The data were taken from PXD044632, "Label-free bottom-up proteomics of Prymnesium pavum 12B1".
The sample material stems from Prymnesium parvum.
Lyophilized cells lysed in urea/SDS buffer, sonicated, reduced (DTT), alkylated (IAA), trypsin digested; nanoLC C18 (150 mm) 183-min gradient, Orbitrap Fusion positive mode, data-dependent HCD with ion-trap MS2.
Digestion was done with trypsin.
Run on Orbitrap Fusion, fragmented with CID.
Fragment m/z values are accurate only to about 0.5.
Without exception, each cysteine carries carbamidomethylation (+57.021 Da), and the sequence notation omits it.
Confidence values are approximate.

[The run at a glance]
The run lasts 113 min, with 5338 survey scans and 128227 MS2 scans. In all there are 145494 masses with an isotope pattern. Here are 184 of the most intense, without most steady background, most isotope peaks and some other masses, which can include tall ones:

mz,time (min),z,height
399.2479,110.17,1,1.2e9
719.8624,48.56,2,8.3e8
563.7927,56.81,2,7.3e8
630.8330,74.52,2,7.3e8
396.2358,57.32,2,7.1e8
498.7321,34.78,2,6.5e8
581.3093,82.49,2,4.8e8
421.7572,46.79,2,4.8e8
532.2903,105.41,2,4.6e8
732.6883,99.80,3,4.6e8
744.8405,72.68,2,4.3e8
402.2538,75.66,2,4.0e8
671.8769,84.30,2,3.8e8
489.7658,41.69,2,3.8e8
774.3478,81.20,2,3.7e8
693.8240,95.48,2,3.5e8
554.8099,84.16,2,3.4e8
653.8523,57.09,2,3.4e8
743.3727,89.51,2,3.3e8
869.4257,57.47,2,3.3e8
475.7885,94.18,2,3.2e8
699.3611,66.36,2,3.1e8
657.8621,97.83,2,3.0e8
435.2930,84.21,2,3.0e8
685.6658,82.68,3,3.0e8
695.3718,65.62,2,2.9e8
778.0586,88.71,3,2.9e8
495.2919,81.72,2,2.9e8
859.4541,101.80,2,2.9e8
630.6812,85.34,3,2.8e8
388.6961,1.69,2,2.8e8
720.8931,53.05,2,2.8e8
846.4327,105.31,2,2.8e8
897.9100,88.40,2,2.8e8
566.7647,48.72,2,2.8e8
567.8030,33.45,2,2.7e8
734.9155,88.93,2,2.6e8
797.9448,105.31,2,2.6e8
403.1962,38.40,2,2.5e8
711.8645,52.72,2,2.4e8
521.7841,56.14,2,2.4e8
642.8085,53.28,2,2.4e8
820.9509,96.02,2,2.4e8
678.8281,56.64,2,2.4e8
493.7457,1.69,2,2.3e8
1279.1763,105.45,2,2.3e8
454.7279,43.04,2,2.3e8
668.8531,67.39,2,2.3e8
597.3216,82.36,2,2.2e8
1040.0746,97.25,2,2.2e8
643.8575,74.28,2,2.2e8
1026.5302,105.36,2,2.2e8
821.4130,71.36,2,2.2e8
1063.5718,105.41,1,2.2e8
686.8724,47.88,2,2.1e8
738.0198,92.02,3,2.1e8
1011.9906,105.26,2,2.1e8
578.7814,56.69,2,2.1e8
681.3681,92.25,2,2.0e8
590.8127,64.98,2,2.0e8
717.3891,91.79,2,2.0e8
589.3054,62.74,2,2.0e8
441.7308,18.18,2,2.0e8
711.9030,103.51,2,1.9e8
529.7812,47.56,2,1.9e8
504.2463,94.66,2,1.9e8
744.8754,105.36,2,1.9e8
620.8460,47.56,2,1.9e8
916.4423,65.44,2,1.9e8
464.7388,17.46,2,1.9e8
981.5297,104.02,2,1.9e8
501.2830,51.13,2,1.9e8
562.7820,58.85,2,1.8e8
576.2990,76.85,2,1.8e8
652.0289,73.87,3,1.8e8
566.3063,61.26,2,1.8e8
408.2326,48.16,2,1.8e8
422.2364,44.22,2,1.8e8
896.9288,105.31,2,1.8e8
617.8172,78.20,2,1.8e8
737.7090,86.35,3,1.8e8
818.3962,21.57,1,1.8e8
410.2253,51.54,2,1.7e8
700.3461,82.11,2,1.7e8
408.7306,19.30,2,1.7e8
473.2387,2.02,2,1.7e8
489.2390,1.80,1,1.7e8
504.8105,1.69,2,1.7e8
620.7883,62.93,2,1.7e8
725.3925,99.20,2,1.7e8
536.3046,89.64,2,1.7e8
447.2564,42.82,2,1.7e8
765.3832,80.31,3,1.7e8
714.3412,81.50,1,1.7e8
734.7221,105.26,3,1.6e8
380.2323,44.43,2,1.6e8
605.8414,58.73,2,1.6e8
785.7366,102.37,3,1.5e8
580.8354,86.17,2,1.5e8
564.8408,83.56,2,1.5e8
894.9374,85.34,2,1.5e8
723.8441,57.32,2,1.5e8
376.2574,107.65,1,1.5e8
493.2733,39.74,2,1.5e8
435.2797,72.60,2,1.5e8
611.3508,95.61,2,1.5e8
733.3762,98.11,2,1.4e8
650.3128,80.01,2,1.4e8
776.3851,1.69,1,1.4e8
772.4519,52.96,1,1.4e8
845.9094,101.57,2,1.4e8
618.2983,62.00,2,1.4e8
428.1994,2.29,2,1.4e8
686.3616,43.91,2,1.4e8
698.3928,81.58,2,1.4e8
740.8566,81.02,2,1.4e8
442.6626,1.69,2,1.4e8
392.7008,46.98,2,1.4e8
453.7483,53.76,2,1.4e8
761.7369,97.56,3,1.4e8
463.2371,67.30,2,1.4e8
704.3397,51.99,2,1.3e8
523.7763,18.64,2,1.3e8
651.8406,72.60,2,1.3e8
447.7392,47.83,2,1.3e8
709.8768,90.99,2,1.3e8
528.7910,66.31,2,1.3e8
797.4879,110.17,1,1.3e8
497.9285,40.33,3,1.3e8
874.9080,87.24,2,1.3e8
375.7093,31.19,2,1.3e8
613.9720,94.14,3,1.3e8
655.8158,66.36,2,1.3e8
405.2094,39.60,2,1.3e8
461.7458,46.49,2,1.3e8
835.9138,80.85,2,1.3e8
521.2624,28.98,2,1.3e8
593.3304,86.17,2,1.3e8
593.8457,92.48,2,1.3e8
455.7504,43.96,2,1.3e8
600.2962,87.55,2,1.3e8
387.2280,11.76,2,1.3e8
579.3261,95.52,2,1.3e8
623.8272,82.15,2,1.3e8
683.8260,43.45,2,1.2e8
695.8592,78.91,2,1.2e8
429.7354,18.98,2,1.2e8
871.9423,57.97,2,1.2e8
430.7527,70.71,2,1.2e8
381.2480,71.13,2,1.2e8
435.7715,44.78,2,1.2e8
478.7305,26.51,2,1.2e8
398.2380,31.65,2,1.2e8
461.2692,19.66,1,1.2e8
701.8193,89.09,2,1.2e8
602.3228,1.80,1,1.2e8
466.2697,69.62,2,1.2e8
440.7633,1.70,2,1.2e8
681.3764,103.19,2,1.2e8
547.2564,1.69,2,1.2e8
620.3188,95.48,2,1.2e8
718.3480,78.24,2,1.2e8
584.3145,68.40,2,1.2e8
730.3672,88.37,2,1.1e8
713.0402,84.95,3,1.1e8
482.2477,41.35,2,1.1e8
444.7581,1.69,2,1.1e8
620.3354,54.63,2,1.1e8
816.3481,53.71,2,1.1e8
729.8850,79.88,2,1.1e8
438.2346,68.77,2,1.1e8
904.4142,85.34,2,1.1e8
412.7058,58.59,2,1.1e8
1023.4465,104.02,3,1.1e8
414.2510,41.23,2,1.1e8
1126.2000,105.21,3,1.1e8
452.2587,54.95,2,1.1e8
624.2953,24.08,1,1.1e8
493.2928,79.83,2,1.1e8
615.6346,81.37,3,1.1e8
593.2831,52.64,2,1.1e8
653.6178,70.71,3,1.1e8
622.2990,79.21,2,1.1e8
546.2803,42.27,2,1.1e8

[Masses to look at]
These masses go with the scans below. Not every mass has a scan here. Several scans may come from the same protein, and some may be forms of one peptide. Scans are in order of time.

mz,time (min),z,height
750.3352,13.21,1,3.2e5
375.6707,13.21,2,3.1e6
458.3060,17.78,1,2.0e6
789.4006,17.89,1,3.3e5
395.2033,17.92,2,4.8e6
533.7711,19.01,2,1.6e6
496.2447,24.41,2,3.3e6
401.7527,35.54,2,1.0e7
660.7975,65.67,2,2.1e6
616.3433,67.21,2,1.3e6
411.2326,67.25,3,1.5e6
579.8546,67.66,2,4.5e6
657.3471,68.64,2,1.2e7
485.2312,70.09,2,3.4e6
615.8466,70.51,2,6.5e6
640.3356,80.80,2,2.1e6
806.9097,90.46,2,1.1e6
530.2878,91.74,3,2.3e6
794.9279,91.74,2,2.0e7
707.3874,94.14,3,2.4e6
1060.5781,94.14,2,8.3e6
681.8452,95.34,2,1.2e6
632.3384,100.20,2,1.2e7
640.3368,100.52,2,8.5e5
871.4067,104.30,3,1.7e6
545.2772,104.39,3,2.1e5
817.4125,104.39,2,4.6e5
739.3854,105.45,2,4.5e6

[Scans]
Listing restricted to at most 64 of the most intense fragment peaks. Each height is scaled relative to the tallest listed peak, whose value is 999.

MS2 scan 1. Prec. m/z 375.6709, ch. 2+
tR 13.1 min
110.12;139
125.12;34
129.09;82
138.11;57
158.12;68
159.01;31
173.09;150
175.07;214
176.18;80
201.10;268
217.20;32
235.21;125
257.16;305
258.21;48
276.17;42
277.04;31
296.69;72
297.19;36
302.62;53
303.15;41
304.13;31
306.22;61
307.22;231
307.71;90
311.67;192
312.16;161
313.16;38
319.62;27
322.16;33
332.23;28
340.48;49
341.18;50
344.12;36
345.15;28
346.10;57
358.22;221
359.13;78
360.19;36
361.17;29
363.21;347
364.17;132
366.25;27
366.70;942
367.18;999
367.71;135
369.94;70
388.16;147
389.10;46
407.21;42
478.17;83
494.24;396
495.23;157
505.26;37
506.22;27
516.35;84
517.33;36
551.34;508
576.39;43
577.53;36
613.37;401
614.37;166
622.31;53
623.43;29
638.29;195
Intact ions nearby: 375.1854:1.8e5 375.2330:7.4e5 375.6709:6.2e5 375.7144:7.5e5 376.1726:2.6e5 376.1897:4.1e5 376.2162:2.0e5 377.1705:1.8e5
Candidate peptides: {"AGQMGMR": "99%"}
Protein: Dihydrolipoyl dehydrogenase (AB1Y20_007235, A0AB34ITY1)
Ion assignments: 129.09 b2+, 158.12 y1-NH3+, 175.07 y1+, 257.16 b3+, 306.22 y2+, 311.67 y5++, 363.21 y3+, 366.70 prec-H2O++, 388.16 b4+, 389.10 b4+ 13C, 494.24 y4+, 495.23 y4+ 13C, 576.39 b6+, 622.31 y5+, 623.43 y5+ 13C

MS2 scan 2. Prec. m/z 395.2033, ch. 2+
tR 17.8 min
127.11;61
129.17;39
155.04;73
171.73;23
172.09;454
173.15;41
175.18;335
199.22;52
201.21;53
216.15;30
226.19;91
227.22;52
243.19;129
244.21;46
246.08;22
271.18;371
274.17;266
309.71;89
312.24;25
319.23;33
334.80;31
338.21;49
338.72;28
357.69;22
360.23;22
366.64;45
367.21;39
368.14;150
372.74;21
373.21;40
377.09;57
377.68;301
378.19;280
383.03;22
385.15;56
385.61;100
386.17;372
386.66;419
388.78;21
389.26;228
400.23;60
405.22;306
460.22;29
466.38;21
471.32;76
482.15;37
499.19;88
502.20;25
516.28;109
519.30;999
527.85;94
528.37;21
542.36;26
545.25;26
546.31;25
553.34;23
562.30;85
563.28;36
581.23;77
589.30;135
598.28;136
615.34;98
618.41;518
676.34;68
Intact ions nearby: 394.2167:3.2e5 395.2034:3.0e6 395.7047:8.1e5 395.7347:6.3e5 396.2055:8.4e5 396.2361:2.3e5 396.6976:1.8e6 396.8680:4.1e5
Candidate peptides: {"GNVNMVR": "99%"}
Protein: ABC transporter domain-containing protein (AB1Y20_005507, A0AB34J6F6)
Ion assignments: 155.04 b2-NH3+, 172.09 b2+, 175.18 y1+, 243.19 a3+, 271.18 b3+, 274.17 y2+, 309.71 y5++, 367.21 b4-H2O+, 368.14 b4-NH3+, 385.15 b4+, 386.66 prec-H2O++, 405.22 y3+, 499.19 b5-NH3+, 516.28 b5+, 519.30 y4+, 598.28 b6-NH3+, 615.34 b6+, 618.41 y5+

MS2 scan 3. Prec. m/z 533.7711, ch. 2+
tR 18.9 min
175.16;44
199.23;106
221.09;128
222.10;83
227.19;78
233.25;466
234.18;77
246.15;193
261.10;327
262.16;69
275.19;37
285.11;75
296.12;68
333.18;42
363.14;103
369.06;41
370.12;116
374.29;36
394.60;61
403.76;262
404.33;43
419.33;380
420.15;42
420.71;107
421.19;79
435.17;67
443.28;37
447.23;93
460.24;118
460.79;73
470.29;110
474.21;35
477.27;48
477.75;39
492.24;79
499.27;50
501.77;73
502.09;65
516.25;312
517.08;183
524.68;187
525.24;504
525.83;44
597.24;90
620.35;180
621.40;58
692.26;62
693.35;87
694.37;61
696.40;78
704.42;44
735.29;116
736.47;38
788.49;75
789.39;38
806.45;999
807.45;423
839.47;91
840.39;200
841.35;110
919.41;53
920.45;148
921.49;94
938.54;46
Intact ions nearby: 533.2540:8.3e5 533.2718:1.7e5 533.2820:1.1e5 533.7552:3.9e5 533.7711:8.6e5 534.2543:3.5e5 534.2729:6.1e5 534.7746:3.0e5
Candidate peptides: {"FLADKETDK": "99%"}
Protein: Dihydrolipoyl dehydrogenase (AB1Y20_007235, A0AB34ITY1)
Ion assignments: 233.25 a2+, 261.10 b2+, 262.16 y2+, 363.14 y3+, 447.23 b4+, 460.24 y8++, 474.21 y4-H2O+, 492.24 y4+, 525.24 prec-H2O++, 620.35 y5+, 621.40 y5+ 13C, 704.42 b6+, 735.29 y6+, 736.47 y6+ 13C, 806.45 y7+, 807.45 y7+ 13C, 919.41 y8+, 920.45 b8+, 921.49 b8+ 13C

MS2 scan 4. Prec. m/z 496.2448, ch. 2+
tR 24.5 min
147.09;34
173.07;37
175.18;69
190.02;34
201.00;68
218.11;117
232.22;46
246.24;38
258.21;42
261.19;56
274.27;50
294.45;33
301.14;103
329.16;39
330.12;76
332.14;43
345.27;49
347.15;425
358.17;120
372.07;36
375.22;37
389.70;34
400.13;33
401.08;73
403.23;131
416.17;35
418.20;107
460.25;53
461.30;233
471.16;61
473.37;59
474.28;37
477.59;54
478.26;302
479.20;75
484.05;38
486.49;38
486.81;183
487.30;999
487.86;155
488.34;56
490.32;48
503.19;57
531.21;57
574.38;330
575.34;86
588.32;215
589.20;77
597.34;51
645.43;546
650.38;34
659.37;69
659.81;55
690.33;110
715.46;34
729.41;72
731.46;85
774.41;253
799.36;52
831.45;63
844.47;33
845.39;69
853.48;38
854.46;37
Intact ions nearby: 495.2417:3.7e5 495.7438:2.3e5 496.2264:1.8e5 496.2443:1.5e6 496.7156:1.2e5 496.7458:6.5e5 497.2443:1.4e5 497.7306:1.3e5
Candidate peptides: {"CGEALNTVK": "99%"}
Protein: ABC transporter domain-containing protein (AB1Y20_005507, A0AB34J6F6)
Ion assignments: 147.09 y1+, 190.02 a2+, 218.11 b2+, 246.24 y2+, 347.15 b3+, 400.13 b4-H2O+, 418.20 b4+, 461.30 y4+, 487.30 prec-H2O++, 531.21 b5+, 574.38 y5+, 575.34 y5+ 13C, 645.43 y6+, 729.41 b7-NH3+, 774.41 y7+, 831.45 y8+, 845.39 b8+

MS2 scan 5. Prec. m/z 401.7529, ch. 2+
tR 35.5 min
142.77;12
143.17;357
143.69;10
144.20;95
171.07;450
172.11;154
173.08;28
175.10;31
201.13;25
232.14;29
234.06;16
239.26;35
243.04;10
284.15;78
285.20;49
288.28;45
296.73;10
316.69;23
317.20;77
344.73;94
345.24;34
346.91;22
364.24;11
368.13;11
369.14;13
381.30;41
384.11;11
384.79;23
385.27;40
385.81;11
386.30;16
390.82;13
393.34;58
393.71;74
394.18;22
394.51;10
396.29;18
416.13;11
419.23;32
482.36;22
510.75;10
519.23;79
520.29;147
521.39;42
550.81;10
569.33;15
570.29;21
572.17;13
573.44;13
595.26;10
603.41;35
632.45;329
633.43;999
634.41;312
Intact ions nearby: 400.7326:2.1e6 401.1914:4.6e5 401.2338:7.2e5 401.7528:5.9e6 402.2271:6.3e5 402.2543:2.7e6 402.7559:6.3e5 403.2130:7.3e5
Candidate peptides: {"AVITAISK": "75%", "AVITALSK": "20%"}
Mass alone cannot separate the I and L versions.
Protein: ABC transporter domain-containing protein (AB1Y20_005507, A0AB34J6F6)
Ion assignments (first sequence): 143.17 a2+, 171.07 b2+, 284.15 b3+, 316.69 y6++, 385.27 b4+, 519.23 y5+, 632.45 y6+

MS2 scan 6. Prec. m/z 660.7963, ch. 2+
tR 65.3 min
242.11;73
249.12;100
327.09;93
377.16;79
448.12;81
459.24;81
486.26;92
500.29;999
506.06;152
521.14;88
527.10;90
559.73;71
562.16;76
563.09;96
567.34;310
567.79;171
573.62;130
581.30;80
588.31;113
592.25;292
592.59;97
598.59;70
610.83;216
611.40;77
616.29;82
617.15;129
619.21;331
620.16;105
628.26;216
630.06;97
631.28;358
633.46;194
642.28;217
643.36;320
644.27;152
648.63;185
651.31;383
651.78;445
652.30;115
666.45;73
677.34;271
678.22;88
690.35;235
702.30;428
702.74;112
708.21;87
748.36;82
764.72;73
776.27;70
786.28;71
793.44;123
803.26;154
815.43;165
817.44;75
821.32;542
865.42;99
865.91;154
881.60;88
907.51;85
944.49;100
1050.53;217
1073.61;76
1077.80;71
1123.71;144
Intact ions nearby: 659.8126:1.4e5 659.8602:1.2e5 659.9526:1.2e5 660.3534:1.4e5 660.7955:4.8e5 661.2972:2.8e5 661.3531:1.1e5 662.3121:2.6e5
Candidate peptides: {"CSEEIAMPEVR": "99%"}
Protein: ABC transporter domain-containing protein (AB1Y20_005507, A0AB34J6F6)
Ion assignments: 377.16 b3+, 500.29 y4+, 506.06 b4+, 619.21 b5+, 620.16 b5+ 13C, 631.28 y5+, 651.78 prec-H2O++, 690.35 b6+, 702.30 y6+, 803.26 b7-H2O+, 815.43 y7+, 821.32 b7+, 944.49 y8+, 1073.61 y9+

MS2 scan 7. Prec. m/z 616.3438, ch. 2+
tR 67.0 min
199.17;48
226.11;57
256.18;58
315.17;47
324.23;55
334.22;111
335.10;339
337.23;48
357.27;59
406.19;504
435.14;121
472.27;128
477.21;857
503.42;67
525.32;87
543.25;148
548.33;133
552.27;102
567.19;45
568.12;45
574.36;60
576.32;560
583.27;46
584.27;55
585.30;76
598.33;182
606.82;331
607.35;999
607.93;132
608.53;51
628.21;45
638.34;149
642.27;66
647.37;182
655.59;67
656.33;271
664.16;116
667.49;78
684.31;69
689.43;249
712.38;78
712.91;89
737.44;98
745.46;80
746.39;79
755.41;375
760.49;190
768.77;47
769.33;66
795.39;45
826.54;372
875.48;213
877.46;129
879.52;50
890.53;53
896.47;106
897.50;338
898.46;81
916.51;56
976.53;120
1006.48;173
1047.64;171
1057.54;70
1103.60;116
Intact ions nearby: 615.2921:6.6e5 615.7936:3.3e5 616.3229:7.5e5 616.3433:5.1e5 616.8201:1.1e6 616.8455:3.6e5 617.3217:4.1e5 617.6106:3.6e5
Candidate peptides: {"KPEMVVPYLR": "99%"}
Protein: ABC transporter domain-containing protein (AB1Y20_005507, A0AB34J6F6)
Ion assignments: 226.11 b2+, 324.23 y5++, 337.23 b3-H2O+, 548.33 y4+, 552.27 y9++, 567.19 b5-H2O+, 585.30 b5+, 607.35 prec-H2O++, 647.37 y5+, 656.33 a6+, 684.31 b6+, 877.46 y7+, 916.51 a8+, 1006.48 y8+, 1057.54 b9+, 1103.60 y9+

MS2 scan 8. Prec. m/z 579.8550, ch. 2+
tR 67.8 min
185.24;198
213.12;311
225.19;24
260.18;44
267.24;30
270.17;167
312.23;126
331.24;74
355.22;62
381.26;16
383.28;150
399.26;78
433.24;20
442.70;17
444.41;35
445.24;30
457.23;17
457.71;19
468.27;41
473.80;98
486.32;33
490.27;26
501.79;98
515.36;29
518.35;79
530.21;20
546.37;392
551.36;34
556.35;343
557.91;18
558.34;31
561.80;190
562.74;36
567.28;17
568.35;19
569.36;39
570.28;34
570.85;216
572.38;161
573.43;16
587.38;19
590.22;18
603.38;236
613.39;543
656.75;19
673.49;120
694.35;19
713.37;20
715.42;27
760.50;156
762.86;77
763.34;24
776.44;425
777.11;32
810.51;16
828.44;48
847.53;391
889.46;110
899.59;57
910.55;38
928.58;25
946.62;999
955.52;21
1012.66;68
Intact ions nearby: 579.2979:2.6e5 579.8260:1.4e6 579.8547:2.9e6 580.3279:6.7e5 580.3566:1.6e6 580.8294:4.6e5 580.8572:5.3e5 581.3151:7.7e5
Candidate peptides: {"VIVSSTGALALK": "99%"}
Protein: Dihydrolipoyl dehydrogenase (AB1Y20_007235, A0AB34ITY1)
Ion assignments: 185.24 a2+, 213.12 b2+, 260.18 y2+, 312.23 b3+, 331.24 y3+, 381.26 b4-H2O+, 399.26 b4+, 444.41 y4+, 468.27 b5-H2O+, 473.80 y10++, 486.32 b5+, 515.36 y5+, 569.36 b6-H2O+, 570.85 prec-H2O++, 572.38 y6+, 573.43 y6+ 13C, 587.38 b6+, 673.49 y7+, 715.42 b8+, 760.50 y8+, 810.51 b9-H2O+, 828.44 b9+, 847.53 y9+, 899.59 b10+, 928.58 y10-H2O+, 946.62 y10+, 1012.66 b11+

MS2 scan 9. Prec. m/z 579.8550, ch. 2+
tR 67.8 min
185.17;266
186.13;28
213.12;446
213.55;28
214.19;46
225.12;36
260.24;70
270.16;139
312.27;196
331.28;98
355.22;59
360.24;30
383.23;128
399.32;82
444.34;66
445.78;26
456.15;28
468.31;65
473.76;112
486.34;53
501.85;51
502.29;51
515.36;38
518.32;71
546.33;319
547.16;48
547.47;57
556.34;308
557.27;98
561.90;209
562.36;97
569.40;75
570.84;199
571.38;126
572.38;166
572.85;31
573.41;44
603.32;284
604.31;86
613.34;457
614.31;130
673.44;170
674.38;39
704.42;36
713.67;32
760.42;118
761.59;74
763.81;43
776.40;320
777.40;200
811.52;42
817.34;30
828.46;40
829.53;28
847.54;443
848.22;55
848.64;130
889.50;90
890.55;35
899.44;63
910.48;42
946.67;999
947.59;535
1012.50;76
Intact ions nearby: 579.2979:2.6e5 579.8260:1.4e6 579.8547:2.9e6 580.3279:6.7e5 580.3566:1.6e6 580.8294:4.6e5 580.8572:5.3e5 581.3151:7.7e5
The same precursor as scan 8 and at about the same time. Recurring here: that scan's y4+, y5+, y6+, y7+, y8+, y9+, y10+ and y10++.
Candidate peptides: {"VIVSSTGALALK": "99%"}
Protein: Dihydrolipoyl dehydrogenase (AB1Y20_007235, A0AB34ITY1)
Ion assignments: 185.17 a2+, 213.12 b2+, 260.24 y2+, 312.27 b3+, 331.28 y3+, 399.32 b4+, 444.34 y4+, 468.31 b5-H2O+, 473.76 y10++, 486.34 b5+, 515.36 y5+, 569.40 b6-H2O+, 570.84 prec-H2O++, 572.38 y6+, 673.44 y7+, 674.38 y7+ 13C, 760.42 y8+, 761.59 y8+ 13C, 828.46 b9+, 847.54 y9+, 899.44 b10+, 946.67 y10+, 947.59 y10+ 13C, 1012.50 b11+

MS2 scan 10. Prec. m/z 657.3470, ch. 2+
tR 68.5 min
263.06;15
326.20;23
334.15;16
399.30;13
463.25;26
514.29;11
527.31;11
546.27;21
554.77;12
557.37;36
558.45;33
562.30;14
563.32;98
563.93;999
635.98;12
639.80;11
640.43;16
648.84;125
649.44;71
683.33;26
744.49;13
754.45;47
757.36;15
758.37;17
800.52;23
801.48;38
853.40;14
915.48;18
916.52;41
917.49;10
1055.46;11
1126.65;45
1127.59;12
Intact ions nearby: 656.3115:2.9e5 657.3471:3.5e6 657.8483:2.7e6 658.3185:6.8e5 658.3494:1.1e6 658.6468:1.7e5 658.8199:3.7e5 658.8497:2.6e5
Candidate peptides: {"STPIDGGEPSILK": "90%"}
Protein: Dihydrolipoyl dehydrogenase (AB1Y20_007235, A0AB34ITY1)
Ion assignments: 399.30 b4+, 514.29 b5+, 557.37 y5+, 563.32 y11++, 757.36 b8+, 800.52 y8+

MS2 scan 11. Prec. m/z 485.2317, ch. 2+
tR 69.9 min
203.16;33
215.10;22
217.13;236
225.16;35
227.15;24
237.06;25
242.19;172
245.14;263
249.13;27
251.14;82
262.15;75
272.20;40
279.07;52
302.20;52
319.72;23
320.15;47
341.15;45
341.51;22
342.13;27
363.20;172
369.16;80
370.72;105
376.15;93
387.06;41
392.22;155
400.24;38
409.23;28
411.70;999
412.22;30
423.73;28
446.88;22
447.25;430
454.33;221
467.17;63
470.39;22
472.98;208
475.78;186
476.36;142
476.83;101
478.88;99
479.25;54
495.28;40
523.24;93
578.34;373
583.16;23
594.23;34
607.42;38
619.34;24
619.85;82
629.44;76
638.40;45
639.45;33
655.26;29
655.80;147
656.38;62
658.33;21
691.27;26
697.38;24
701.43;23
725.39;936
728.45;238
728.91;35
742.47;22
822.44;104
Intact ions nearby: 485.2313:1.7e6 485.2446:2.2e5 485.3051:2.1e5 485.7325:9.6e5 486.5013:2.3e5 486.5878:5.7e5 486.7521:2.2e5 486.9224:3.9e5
Candidate peptides: {"FPFMANSR": "99%"}
Protein: Dihydrolipoyl dehydrogenase (AB1Y20_007235, A0AB34ITY1)
Ion assignments: 217.13 a2+, 227.15 b2-H2O+, 245.14 b2+, 262.15 y2+, 363.20 y6++, 376.15 y3+, 392.22 b3+, 411.70 y7++, 447.25 y4+, 476.36 prec-H2O++, 495.28 a4+, 523.24 b4+, 578.34 y5+, 594.23 b5+, 691.27 b6-NH3+, 725.39 y6+, 822.44 y7+

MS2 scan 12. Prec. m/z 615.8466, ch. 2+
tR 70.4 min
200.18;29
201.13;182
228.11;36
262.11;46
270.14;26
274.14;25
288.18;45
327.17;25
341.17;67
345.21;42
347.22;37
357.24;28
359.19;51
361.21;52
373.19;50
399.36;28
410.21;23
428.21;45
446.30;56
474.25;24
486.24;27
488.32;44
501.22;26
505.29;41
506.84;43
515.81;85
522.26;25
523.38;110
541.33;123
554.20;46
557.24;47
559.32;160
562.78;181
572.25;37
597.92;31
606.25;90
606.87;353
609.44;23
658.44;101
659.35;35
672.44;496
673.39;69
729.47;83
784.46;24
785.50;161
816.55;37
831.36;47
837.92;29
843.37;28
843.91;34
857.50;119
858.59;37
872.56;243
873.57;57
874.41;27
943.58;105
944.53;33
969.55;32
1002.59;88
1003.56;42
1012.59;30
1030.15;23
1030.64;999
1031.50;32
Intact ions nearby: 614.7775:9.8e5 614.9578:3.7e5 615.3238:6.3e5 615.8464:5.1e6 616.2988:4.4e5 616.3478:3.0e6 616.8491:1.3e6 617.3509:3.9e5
Candidate peptides: {"TVSASLPTIVDK": "99%"}
Protein: ABC transporter domain-containing protein (AB1Y20_005507, A0AB34J6F6)
Ion assignments: 201.13 b2+, 262.11 y2+, 270.14 b3-H2O+, 288.18 b3+, 341.17 b4-H2O+, 359.19 b4+, 361.21 y3+, 428.21 b5-H2O+, 446.30 b5+, 474.25 y4+, 515.81 y10++, 541.33 b6-H2O+, 559.32 b6+, 606.87 prec-H2O++, 672.44 y6+, 673.39 y6+ 13C, 729.47 a8+, 785.50 y7+, 872.56 y8+, 873.57 y8+ 13C, 943.58 y9+, 944.53 y9+ 13C, 969.55 b10+, 1012.59 y10-H2O+, 1030.64 y10+, 1031.50 y10+ 13C

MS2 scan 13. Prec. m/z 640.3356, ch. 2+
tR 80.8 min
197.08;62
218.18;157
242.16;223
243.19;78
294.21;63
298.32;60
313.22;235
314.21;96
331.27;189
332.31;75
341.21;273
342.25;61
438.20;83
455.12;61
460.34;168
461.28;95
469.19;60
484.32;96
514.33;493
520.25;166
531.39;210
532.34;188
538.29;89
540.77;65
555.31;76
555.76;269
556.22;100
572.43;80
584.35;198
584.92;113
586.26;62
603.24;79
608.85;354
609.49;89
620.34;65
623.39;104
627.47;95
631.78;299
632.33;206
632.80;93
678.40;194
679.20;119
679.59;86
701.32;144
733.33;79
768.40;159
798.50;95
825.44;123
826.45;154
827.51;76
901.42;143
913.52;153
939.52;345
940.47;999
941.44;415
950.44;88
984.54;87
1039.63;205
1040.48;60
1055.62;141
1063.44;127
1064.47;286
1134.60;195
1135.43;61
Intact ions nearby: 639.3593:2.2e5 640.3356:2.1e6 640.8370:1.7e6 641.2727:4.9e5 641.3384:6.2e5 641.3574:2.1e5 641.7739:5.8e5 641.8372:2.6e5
Candidate peptides: {"LGAVNM[+15.9949]FAELAK": "99%"}
Protein: ABC transporter domain-containing protein (AB1Y20_005507, A0AB34J6F6)
Ion assignments: 218.18 y2+, 242.16 b3+, 313.22 a4+ or y3-H2O+, 331.27 y3+, 341.21 b4+, 438.20 b5-NH3+, 460.34 y4+, 514.33 y5-NH3+, 531.39 y5+, 555.31 y10++, 584.35 b6-H2O+, 678.40 y6+, 825.44 y7+, 939.52 y8+

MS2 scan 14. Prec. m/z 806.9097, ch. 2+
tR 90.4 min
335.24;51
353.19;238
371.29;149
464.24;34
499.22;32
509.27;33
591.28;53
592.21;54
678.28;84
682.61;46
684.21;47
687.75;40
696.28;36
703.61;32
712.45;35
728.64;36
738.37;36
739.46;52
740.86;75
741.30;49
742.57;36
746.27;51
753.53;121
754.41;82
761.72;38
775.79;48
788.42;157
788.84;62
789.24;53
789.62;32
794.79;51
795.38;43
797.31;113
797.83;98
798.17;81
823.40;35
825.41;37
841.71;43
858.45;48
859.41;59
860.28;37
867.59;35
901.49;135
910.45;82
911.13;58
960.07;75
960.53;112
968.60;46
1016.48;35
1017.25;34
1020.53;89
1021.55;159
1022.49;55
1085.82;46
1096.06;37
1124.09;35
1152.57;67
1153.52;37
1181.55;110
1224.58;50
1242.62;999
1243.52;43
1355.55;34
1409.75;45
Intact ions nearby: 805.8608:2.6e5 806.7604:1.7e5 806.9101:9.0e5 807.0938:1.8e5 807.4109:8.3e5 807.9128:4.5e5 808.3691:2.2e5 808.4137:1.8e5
Candidate peptides: {"[+42.0106]-SKLPEDLPWSEAAK": "90%"}
Protein: ABC transporter domain-containing protein (AB1Y20_005507, A0AB34J6F6)
Ion assignments: 353.19 b3-H2O+, 371.29 b3+, 678.28 y12++, 712.45 b6+, 742.57 y13++, 788.42 y7+, 797.83 prec-H2O++, 825.41 b7+, 901.49 y8+, 1016.48 y9+, 1224.58 y11-H2O+, 1242.62 y11+, 1243.52 y11+ 13C

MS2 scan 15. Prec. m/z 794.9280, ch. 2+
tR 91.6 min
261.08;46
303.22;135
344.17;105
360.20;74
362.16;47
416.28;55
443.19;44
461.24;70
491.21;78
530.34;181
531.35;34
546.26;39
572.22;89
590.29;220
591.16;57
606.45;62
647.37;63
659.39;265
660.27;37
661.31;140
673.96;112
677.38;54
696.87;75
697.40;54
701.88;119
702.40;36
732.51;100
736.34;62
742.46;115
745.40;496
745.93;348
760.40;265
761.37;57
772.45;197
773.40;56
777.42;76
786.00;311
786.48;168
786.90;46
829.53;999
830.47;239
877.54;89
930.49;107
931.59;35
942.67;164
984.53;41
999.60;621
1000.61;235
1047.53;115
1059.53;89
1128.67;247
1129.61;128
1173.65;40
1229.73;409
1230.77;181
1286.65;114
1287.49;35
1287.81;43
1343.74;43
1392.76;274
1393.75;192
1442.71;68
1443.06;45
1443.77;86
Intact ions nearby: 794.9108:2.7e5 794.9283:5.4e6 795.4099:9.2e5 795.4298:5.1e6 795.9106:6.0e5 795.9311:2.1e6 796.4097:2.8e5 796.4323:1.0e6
Candidate peptides: {"VPYTEGLGLENIGVK": "99%"}
Protein: Dihydrolipoyl dehydrogenase (AB1Y20_007235, A0AB34ITY1)
Ion assignments: 303.22 y3+, 360.20 b3+, 416.28 y4+, 443.19 b4-H2O+, 461.24 b4+, 530.34 y5+, 531.35 y5+ 13C, 572.22 b5-H2O+, 590.29 b5+, 591.16 b5+ 13C, 606.45 y12-H2O++, 647.37 b6+, 659.39 y6+, 660.27 y6+ 13C, 696.87 y13++, 742.46 b7-H2O+, 745.40 y14++, 760.40 b7+, 761.37 b7+ 13C, 772.45 y7+, 773.40 y7+ 13C, 786.00 prec-H2O++, 829.53 y8+, 830.47 y8+ 13C, 930.49 b9+, 931.59 b9+ 13C, 942.67 y9+, 999.60 y10+, 1000.61 y10+ 13C, 1059.53 b10+, 1128.67 y11+, 1129.61 y11+ 13C, 1173.65 b11+, 1229.73 y12+, 1230.77 y12+ 13C, 1286.65 b12+, 1287.49 b12+ 13C, 1343.74 b13+, 1392.76 y13+, 1393.75 y13+ 13C, 1442.71 b14+

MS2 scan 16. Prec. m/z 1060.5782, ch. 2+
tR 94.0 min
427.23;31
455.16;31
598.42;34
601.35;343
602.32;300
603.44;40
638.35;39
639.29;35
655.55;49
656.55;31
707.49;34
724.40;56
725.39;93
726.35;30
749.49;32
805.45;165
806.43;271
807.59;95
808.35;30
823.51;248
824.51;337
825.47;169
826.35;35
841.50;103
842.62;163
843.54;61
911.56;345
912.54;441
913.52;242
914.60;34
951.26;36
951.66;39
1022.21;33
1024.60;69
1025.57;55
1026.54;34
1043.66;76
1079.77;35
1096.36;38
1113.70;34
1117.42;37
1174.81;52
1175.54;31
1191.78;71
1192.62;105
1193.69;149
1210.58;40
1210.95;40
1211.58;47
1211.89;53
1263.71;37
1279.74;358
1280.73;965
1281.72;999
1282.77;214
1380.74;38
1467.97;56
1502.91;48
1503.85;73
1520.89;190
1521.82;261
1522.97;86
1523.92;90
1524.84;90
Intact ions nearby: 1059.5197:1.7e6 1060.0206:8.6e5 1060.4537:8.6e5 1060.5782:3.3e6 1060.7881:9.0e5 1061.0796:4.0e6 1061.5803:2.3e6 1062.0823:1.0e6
Candidate peptides: {"NIVVATGSVPASLPNVPIDEK": "90%"}
Protein: Dihydrolipoyl dehydrogenase (AB1Y20_007235, A0AB34ITY1)
Ion assignments: 598.42 b6+, 601.35 y5+, 638.35 b7-NH3+, 655.55 b7+, 724.40 b8-H2O+, 725.39 b8-NH3+, 726.35 b8-NH3+ 13C, 823.51 b9-H2O+, 824.51 b9-NH3+, 825.47 b9-NH3+ 13C, 841.50 b9+, 911.56 y8+, 1024.60 y9+, 1025.57 y9+ 13C, 1191.78 b13-H2O+, 1192.62 b13-NH3+, 1279.74 y12+, 1502.91 b16-NH3+

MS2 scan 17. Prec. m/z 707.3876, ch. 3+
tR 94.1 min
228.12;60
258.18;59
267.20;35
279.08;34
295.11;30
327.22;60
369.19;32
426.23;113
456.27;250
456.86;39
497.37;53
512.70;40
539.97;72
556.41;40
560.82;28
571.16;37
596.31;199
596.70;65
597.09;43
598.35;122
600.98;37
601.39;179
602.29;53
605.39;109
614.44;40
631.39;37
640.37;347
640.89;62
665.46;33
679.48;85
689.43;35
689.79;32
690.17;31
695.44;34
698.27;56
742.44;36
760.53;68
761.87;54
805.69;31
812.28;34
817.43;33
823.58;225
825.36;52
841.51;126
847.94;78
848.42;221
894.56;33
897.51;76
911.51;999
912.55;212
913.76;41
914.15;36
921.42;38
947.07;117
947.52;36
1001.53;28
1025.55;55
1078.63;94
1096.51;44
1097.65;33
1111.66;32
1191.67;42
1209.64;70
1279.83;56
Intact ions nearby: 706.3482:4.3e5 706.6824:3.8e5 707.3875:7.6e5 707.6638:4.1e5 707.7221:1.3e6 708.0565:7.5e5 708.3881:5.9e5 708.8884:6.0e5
Same neutral mass as scan 16, at another charge and at about the same time. Recurring here: that scan's b6+, b9+, y5+, y8+ and y12+.
Candidate peptides: {"NIVVATGSVPASLPNVPIDEK": "99%"}
Protein: Dihydrolipoyl dehydrogenase (AB1Y20_007235, A0AB34ITY1)
Ion assignments: 228.12 b2+, 258.18 y2-H2O+, 327.22 b3+, 426.23 b4+, 456.27 y8++, 497.37 b5+, 556.41 y10++, 596.31 b13-H2O++, 598.35 b6+, 601.39 y5+, 602.29 y5+ 13C, 605.39 b13++, 640.37 y12++, 689.79 y13++, 742.44 b8+, 760.53 b16++, 761.87 y15++, 823.58 b9-H2O+, 841.51 b9+, 848.42 y17++, 897.51 y18++, 911.51 y8+, 912.55 y8+ 13C, 947.07 y19++, 1078.63 b12-H2O+, 1096.51 b12+, 1097.65 b12+ 13C, 1111.66 y10+, 1191.67 b13-H2O+, 1209.64 b13+, 1279.83 y12+

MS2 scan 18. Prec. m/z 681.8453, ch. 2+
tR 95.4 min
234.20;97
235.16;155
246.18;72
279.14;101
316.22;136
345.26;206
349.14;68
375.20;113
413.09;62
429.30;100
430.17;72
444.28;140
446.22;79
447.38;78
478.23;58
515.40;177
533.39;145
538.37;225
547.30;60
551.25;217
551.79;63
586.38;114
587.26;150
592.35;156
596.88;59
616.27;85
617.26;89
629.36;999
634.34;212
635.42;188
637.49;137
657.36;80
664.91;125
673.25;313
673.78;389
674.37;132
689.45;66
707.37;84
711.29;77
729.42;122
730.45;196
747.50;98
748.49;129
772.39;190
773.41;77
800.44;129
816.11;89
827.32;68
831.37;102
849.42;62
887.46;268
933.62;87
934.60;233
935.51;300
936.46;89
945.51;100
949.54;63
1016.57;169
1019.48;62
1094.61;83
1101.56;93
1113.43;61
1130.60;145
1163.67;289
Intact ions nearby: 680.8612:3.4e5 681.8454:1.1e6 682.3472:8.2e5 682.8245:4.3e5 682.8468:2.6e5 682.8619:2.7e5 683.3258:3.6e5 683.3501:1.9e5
Candidate peptides: {"GNEEWITSLVSK": "99%"}
Protein: Carboxypeptidase (AB1Y20_016905, A0AB34IB64)
Ion assignments: 234.20 y2+, 316.22 y3-NH3+, 413.09 b4-NH3+, 429.30 y4-NH3+, 446.22 y4+, 515.40 y5-H2O+, 533.39 y5+, 616.27 b5+, 617.26 y6-NH3+, 634.34 y6+, 673.25 prec-H2O++, 673.78 prec-NH3++, 711.29 b6-H2O+, 729.42 b6+, 730.45 y7-NH3+, 747.50 y7+, 933.62 y8+

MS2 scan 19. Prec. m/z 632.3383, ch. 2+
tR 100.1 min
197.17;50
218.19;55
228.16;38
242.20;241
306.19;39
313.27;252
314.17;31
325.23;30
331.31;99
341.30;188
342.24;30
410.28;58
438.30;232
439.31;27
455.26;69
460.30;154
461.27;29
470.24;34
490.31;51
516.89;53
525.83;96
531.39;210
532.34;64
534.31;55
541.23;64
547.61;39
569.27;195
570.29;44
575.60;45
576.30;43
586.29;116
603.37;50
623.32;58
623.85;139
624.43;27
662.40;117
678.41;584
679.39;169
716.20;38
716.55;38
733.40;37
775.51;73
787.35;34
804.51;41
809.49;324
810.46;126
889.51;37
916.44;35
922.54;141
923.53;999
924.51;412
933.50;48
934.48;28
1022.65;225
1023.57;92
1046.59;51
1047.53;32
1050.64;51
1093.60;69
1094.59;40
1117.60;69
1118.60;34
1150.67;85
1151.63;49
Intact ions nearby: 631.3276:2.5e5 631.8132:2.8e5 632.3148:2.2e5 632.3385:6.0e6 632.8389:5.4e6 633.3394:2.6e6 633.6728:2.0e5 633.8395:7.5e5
Compared with scan 13, this peptide measures about 15.99 Da lighter. The peaks in common include scan 13's b3+, b4+, y2+, y3+, y4+, y5+ and y6+. Shifted by that mass: that scan's y7+ to 809.49, y8+ to 923.53.
Candidate peptides: {"LGAVNMFAELAK": "99%"}
Protein: ABC transporter domain-containing protein (AB1Y20_005507, A0AB34J6F6)
Ion assignments: 218.19 y2+, 242.20 b3+, 313.27 a4+ or y3-H2O+, 331.31 y3+, 341.30 b4+, 438.30 b5-NH3+, 439.31 b5-NH3+ 13C, 455.26 b5+, 460.30 y4+, 461.27 y4+ 13C, 531.39 y5+, 532.34 y5+ 13C, 569.27 b6-NH3+, 570.29 b6-NH3+ 13C, 586.29 b6+, 678.41 y6+, 679.39 y6+ 13C, 733.40 b7+, 787.35 b8-NH3+, 804.51 b8+, 809.49 y7+, 810.46 y7+ 13C, 916.44 b9-NH3+, 923.53 y8+, 924.51 y8+ 13C, 933.50 b9+, 934.48 b9+ 13C, 1022.65 y9+, 1023.57 y9+ 13C, 1046.59 b10+, 1047.53 b10+ 13C, 1093.60 y10+, 1094.59 y10+ 13C, 1117.60 b11+, 1118.60 b11+ 13C, 1150.67 y11+, 1151.63 y11+ 13C

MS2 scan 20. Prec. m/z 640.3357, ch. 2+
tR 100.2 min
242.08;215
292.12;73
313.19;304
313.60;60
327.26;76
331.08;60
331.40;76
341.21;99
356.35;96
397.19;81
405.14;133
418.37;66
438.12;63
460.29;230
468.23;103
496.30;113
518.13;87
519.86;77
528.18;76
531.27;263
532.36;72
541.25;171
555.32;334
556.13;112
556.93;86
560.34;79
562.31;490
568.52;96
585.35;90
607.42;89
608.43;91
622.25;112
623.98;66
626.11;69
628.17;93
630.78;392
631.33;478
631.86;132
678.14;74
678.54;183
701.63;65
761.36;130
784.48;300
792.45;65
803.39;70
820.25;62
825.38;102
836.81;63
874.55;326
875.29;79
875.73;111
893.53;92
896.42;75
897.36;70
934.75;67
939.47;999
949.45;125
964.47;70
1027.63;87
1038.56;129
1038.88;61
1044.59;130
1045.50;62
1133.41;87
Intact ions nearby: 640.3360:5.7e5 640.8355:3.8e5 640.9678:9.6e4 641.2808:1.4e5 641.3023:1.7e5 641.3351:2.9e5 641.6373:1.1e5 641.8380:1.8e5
Same precursor as scan 13, but 19 min later. Recurring here: scan 13's b3+, b4+, y4+, y5+, y6+, y7+, y8+ and y10++.
Candidate peptides: {"LGAVNM[+15.9949]FAELAK": "99%"}
Protein: ABC transporter domain-containing protein (AB1Y20_005507, A0AB34J6F6)
Ion assignments: 242.08 b3+, 313.19 y3-H2O+ or a4+, 341.21 b4+, 438.12 b5-NH3+, 460.29 y4+, 519.86 y9++, 531.27 y5+, 532.36 y5+ 13C, 555.32 y10++, 585.35 b6-NH3+, 631.33 prec-H2O++, 678.54 y6+, 792.45 a8+, 803.39 b8-NH3+, 825.38 y7+, 939.47 y8+, 949.45 b9+, 1038.56 y9+, 1044.59 b10-H2O+

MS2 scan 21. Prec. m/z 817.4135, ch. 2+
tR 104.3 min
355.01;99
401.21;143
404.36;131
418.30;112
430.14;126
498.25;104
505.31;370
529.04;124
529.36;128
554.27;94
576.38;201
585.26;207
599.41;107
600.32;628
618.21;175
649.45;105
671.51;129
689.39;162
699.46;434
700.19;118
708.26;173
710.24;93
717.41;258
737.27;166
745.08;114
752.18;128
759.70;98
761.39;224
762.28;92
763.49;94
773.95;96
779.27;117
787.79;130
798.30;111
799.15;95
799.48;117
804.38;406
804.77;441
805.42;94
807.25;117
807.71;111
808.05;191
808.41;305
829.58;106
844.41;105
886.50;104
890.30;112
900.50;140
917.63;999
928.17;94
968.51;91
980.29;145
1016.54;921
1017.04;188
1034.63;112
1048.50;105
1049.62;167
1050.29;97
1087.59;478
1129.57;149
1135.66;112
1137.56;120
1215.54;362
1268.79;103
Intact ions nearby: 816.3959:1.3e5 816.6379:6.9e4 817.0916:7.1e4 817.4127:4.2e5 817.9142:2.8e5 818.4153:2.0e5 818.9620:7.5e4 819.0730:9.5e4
Candidate peptides: {"EAAM[+15.9949]QAVIDLATWAK": "99%"}
Protein: ABC transporter domain-containing protein (AB1Y20_005507, A0AB34J6F6)
Ion assignments: 401.21 b4-H2O+, 404.36 y3+, 505.31 y4+, 529.36 b5-H2O+, 576.38 y5+, 600.32 b6-H2O+, 618.21 b6+, 689.39 y6+, 699.46 b7-H2O+, 717.41 b7+ or y13++, 804.77 y7+, 808.41 prec-H2O++, 900.50 y8-NH3+, 917.63 y8+, 1016.54 y9+, 1087.59 y10+, 1129.57 b11+, 1215.54 y11+

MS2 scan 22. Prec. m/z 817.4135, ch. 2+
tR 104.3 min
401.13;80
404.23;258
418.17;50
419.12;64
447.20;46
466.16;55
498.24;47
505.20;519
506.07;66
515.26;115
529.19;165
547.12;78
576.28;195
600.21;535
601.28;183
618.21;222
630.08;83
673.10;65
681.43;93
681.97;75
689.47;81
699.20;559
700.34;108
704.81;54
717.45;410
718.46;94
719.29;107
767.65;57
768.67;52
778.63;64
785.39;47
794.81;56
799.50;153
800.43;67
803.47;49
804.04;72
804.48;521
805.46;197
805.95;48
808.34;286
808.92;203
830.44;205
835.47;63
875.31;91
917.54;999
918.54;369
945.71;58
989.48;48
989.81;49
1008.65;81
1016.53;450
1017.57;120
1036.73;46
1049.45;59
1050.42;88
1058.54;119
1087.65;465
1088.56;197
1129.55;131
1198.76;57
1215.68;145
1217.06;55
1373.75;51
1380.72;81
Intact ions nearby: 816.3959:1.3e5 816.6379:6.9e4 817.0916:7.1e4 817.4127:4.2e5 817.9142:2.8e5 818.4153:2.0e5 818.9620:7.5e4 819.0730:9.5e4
The same precursor as scan 21 and at about the same time. The peaks in common include scan 21's y4+, y5+, y6+, y7+, y8+, y9+, y10+ and y11+.
Candidate peptides: {"EAAM[+15.9949]QAVIDLATWAK": "99%"}
Protein: ABC transporter domain-containing protein (AB1Y20_005507, A0AB34J6F6)
Ion assignments: 401.13 b4-H2O+, 404.23 y3+, 419.12 b4+, 505.20 y4+, 506.07 y4+ 13C, 529.19 b5-H2O+, 547.12 b5+, 576.28 y5+, 600.21 b6-H2O+, 618.21 b6+, 681.97 y12++, 689.47 y6+, 717.45 y13++ or b7+, 804.48 y7+, 805.46 y7+ 13C, 808.34 prec-H2O++, 830.44 b8+, 917.54 y8+, 918.54 y8+ 13C, 1016.53 y9+, 1017.57 y9+ 13C, 1058.54 b10+, 1087.65 y10+, 1088.56 y10+ 13C, 1129.55 b11+, 1215.68 y11+

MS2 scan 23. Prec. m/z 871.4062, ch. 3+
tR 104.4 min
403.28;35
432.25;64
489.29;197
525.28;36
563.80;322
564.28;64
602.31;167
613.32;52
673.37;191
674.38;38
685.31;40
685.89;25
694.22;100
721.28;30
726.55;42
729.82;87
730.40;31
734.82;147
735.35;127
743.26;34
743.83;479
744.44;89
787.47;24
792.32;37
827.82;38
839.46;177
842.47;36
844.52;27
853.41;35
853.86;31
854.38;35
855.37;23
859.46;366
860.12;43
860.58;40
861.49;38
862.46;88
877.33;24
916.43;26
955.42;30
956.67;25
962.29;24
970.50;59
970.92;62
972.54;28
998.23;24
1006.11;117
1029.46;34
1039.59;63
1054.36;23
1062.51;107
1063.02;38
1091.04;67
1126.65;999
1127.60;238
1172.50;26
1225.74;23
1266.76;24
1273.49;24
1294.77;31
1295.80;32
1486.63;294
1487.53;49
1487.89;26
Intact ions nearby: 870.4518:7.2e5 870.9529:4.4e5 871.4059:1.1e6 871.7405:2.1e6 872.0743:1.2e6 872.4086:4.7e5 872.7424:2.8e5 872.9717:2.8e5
Candidate peptides: {"GM[+15.9949]VETDEHWATNVPGIWAIGDAAR": "99%"}
Protein: Dihydrolipoyl dehydrogenase (AB1Y20_007235, A0AB34ITY1)
Ion assignments: 432.25 y4+, 489.29 y5+, 563.80 y11++, 602.31 y6+, 613.32 y12++, 673.37 y7+, 674.38 y7+ 13C, 685.31 b12-H2O++, 694.22 b12++, 734.82 b13-H2O++, 743.83 b13++, 792.32 b14++, 842.47 y8-NH3+, 859.46 y8+, 877.33 b16++, 970.50 b17++, 972.54 y9+, 1006.11 b18++, 1062.51 b19++, 1126.65 y11+, 1127.60 y11+ 13C, 1172.50 b10+, 1225.74 y12+, 1273.49 b11+, 1486.63 b13+, 1487.53 b13+ 13C

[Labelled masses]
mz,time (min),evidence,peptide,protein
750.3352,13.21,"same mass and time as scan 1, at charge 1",AGQMGMR,Dihydrolipoyl dehydrogenase (A0AB34ITY1)
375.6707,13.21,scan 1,AGQMGMR,Dihydrolipoyl dehydrogenase (A0AB34ITY1)
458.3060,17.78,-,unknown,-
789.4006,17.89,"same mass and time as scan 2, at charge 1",GNVNMVR,ABC transporter domain-containing protein (A0AB34J6F6)
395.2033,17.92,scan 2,GNVNMVR,ABC transporter domain-containing protein (A0AB34J6F6)
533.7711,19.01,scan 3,FLADKETDK,Dihydrolipoyl dehydrogenase (A0AB34ITY1)
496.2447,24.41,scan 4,CGEALNTVK,ABC transporter domain-containing protein (A0AB34J6F6)
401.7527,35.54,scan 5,AVITAISK (I or L uncertain),ABC transporter domain-containing protein (A0AB34J6F6)
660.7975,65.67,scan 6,CSEEIAMPEVR,ABC transporter domain-containing protein (A0AB34J6F6)
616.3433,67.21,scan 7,KPEMVVPYLR,ABC transporter domain-containing protein (A0AB34J6F6)
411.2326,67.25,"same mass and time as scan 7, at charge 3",KPEMVVPYLR,ABC transporter domain-containing protein (A0AB34J6F6)
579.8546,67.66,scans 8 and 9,VIVSSTGALALK,Dihydrolipoyl dehydrogenase (A0AB34ITY1)
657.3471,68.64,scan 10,STPIDGGEPSILK,Dihydrolipoyl dehydrogenase (A0AB34ITY1)
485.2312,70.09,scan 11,FPFMANSR,Dihydrolipoyl dehydrogenase (A0AB34ITY1)
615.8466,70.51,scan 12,TVSASLPTIVDK,ABC transporter domain-containing protein (A0AB34J6F6)
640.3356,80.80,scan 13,LGAVNM[+15.9949]FAELAK,ABC transporter domain-containing protein (A0AB34J6F6)
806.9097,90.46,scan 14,[+42.0106]-SKLPEDLPWSEAAK,ABC transporter domain-containing protein (A0AB34J6F6)
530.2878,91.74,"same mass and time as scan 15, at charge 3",VPYTEGLGLENIGVK,Dihydrolipoyl dehydrogenase (A0AB34ITY1)
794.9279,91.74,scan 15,VPYTEGLGLENIGVK,Dihydrolipoyl dehydrogenase (A0AB34ITY1)
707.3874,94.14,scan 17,NIVVATGSVPASLPNVPIDEK,Dihydrolipoyl dehydrogenase (A0AB34ITY1)
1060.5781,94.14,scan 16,NIVVATGSVPASLPNVPIDEK,Dihydrolipoyl dehydrogenase (A0AB34ITY1)
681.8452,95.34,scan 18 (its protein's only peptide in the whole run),GNEEWITSLVSK,Carboxypeptidase (A0AB34IB64) (rests on one peptide)
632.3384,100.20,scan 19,LGAVNMFAELAK,ABC transporter domain-containing protein (A0AB34J6F6)
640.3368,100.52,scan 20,LGAVNM[+15.9949]FAELAK,ABC transporter domain-containing protein (A0AB34J6F6)
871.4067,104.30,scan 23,GM[+15.9949]VETDEHWATNVPGIWAIGDAAR,Dihydrolipoyl dehydrogenase (A0AB34ITY1)
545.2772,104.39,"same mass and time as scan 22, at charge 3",EAAM[+15.9949]QAVIDLATWAK,ABC transporter domain-containing protein (A0AB34J6F6)
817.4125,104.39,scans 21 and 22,EAAM[+15.9949]QAVIDLATWAK,ABC transporter domain-containing protein (A0AB34J6F6)
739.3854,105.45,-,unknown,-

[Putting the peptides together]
- Scans 1, 3, 8, 9, 10, 11, 15, 16, 17 and 23: 8 peptides of Dihydrolipoyl dehydrogenase (AB1Y20_007235, A0AB34ITY1). These scans cover residues 60-66, 163-175, 178-210, 315-329, 334-357, 420-427 and 440-448 of its 507 residues.
- Scans 2, 4, 5, 6, 7, 12, 13, 14, 19, 20, 21 and 22: 9 peptides of ABC transporter domain-containing protein (AB1Y20_005507, A0AB34J6F6). These scans cover residues 2-15, 28-35, 44-58, 127-138, 143-154, 240-246, 279-289, 292-300 and 355-364 of its 1045 residues.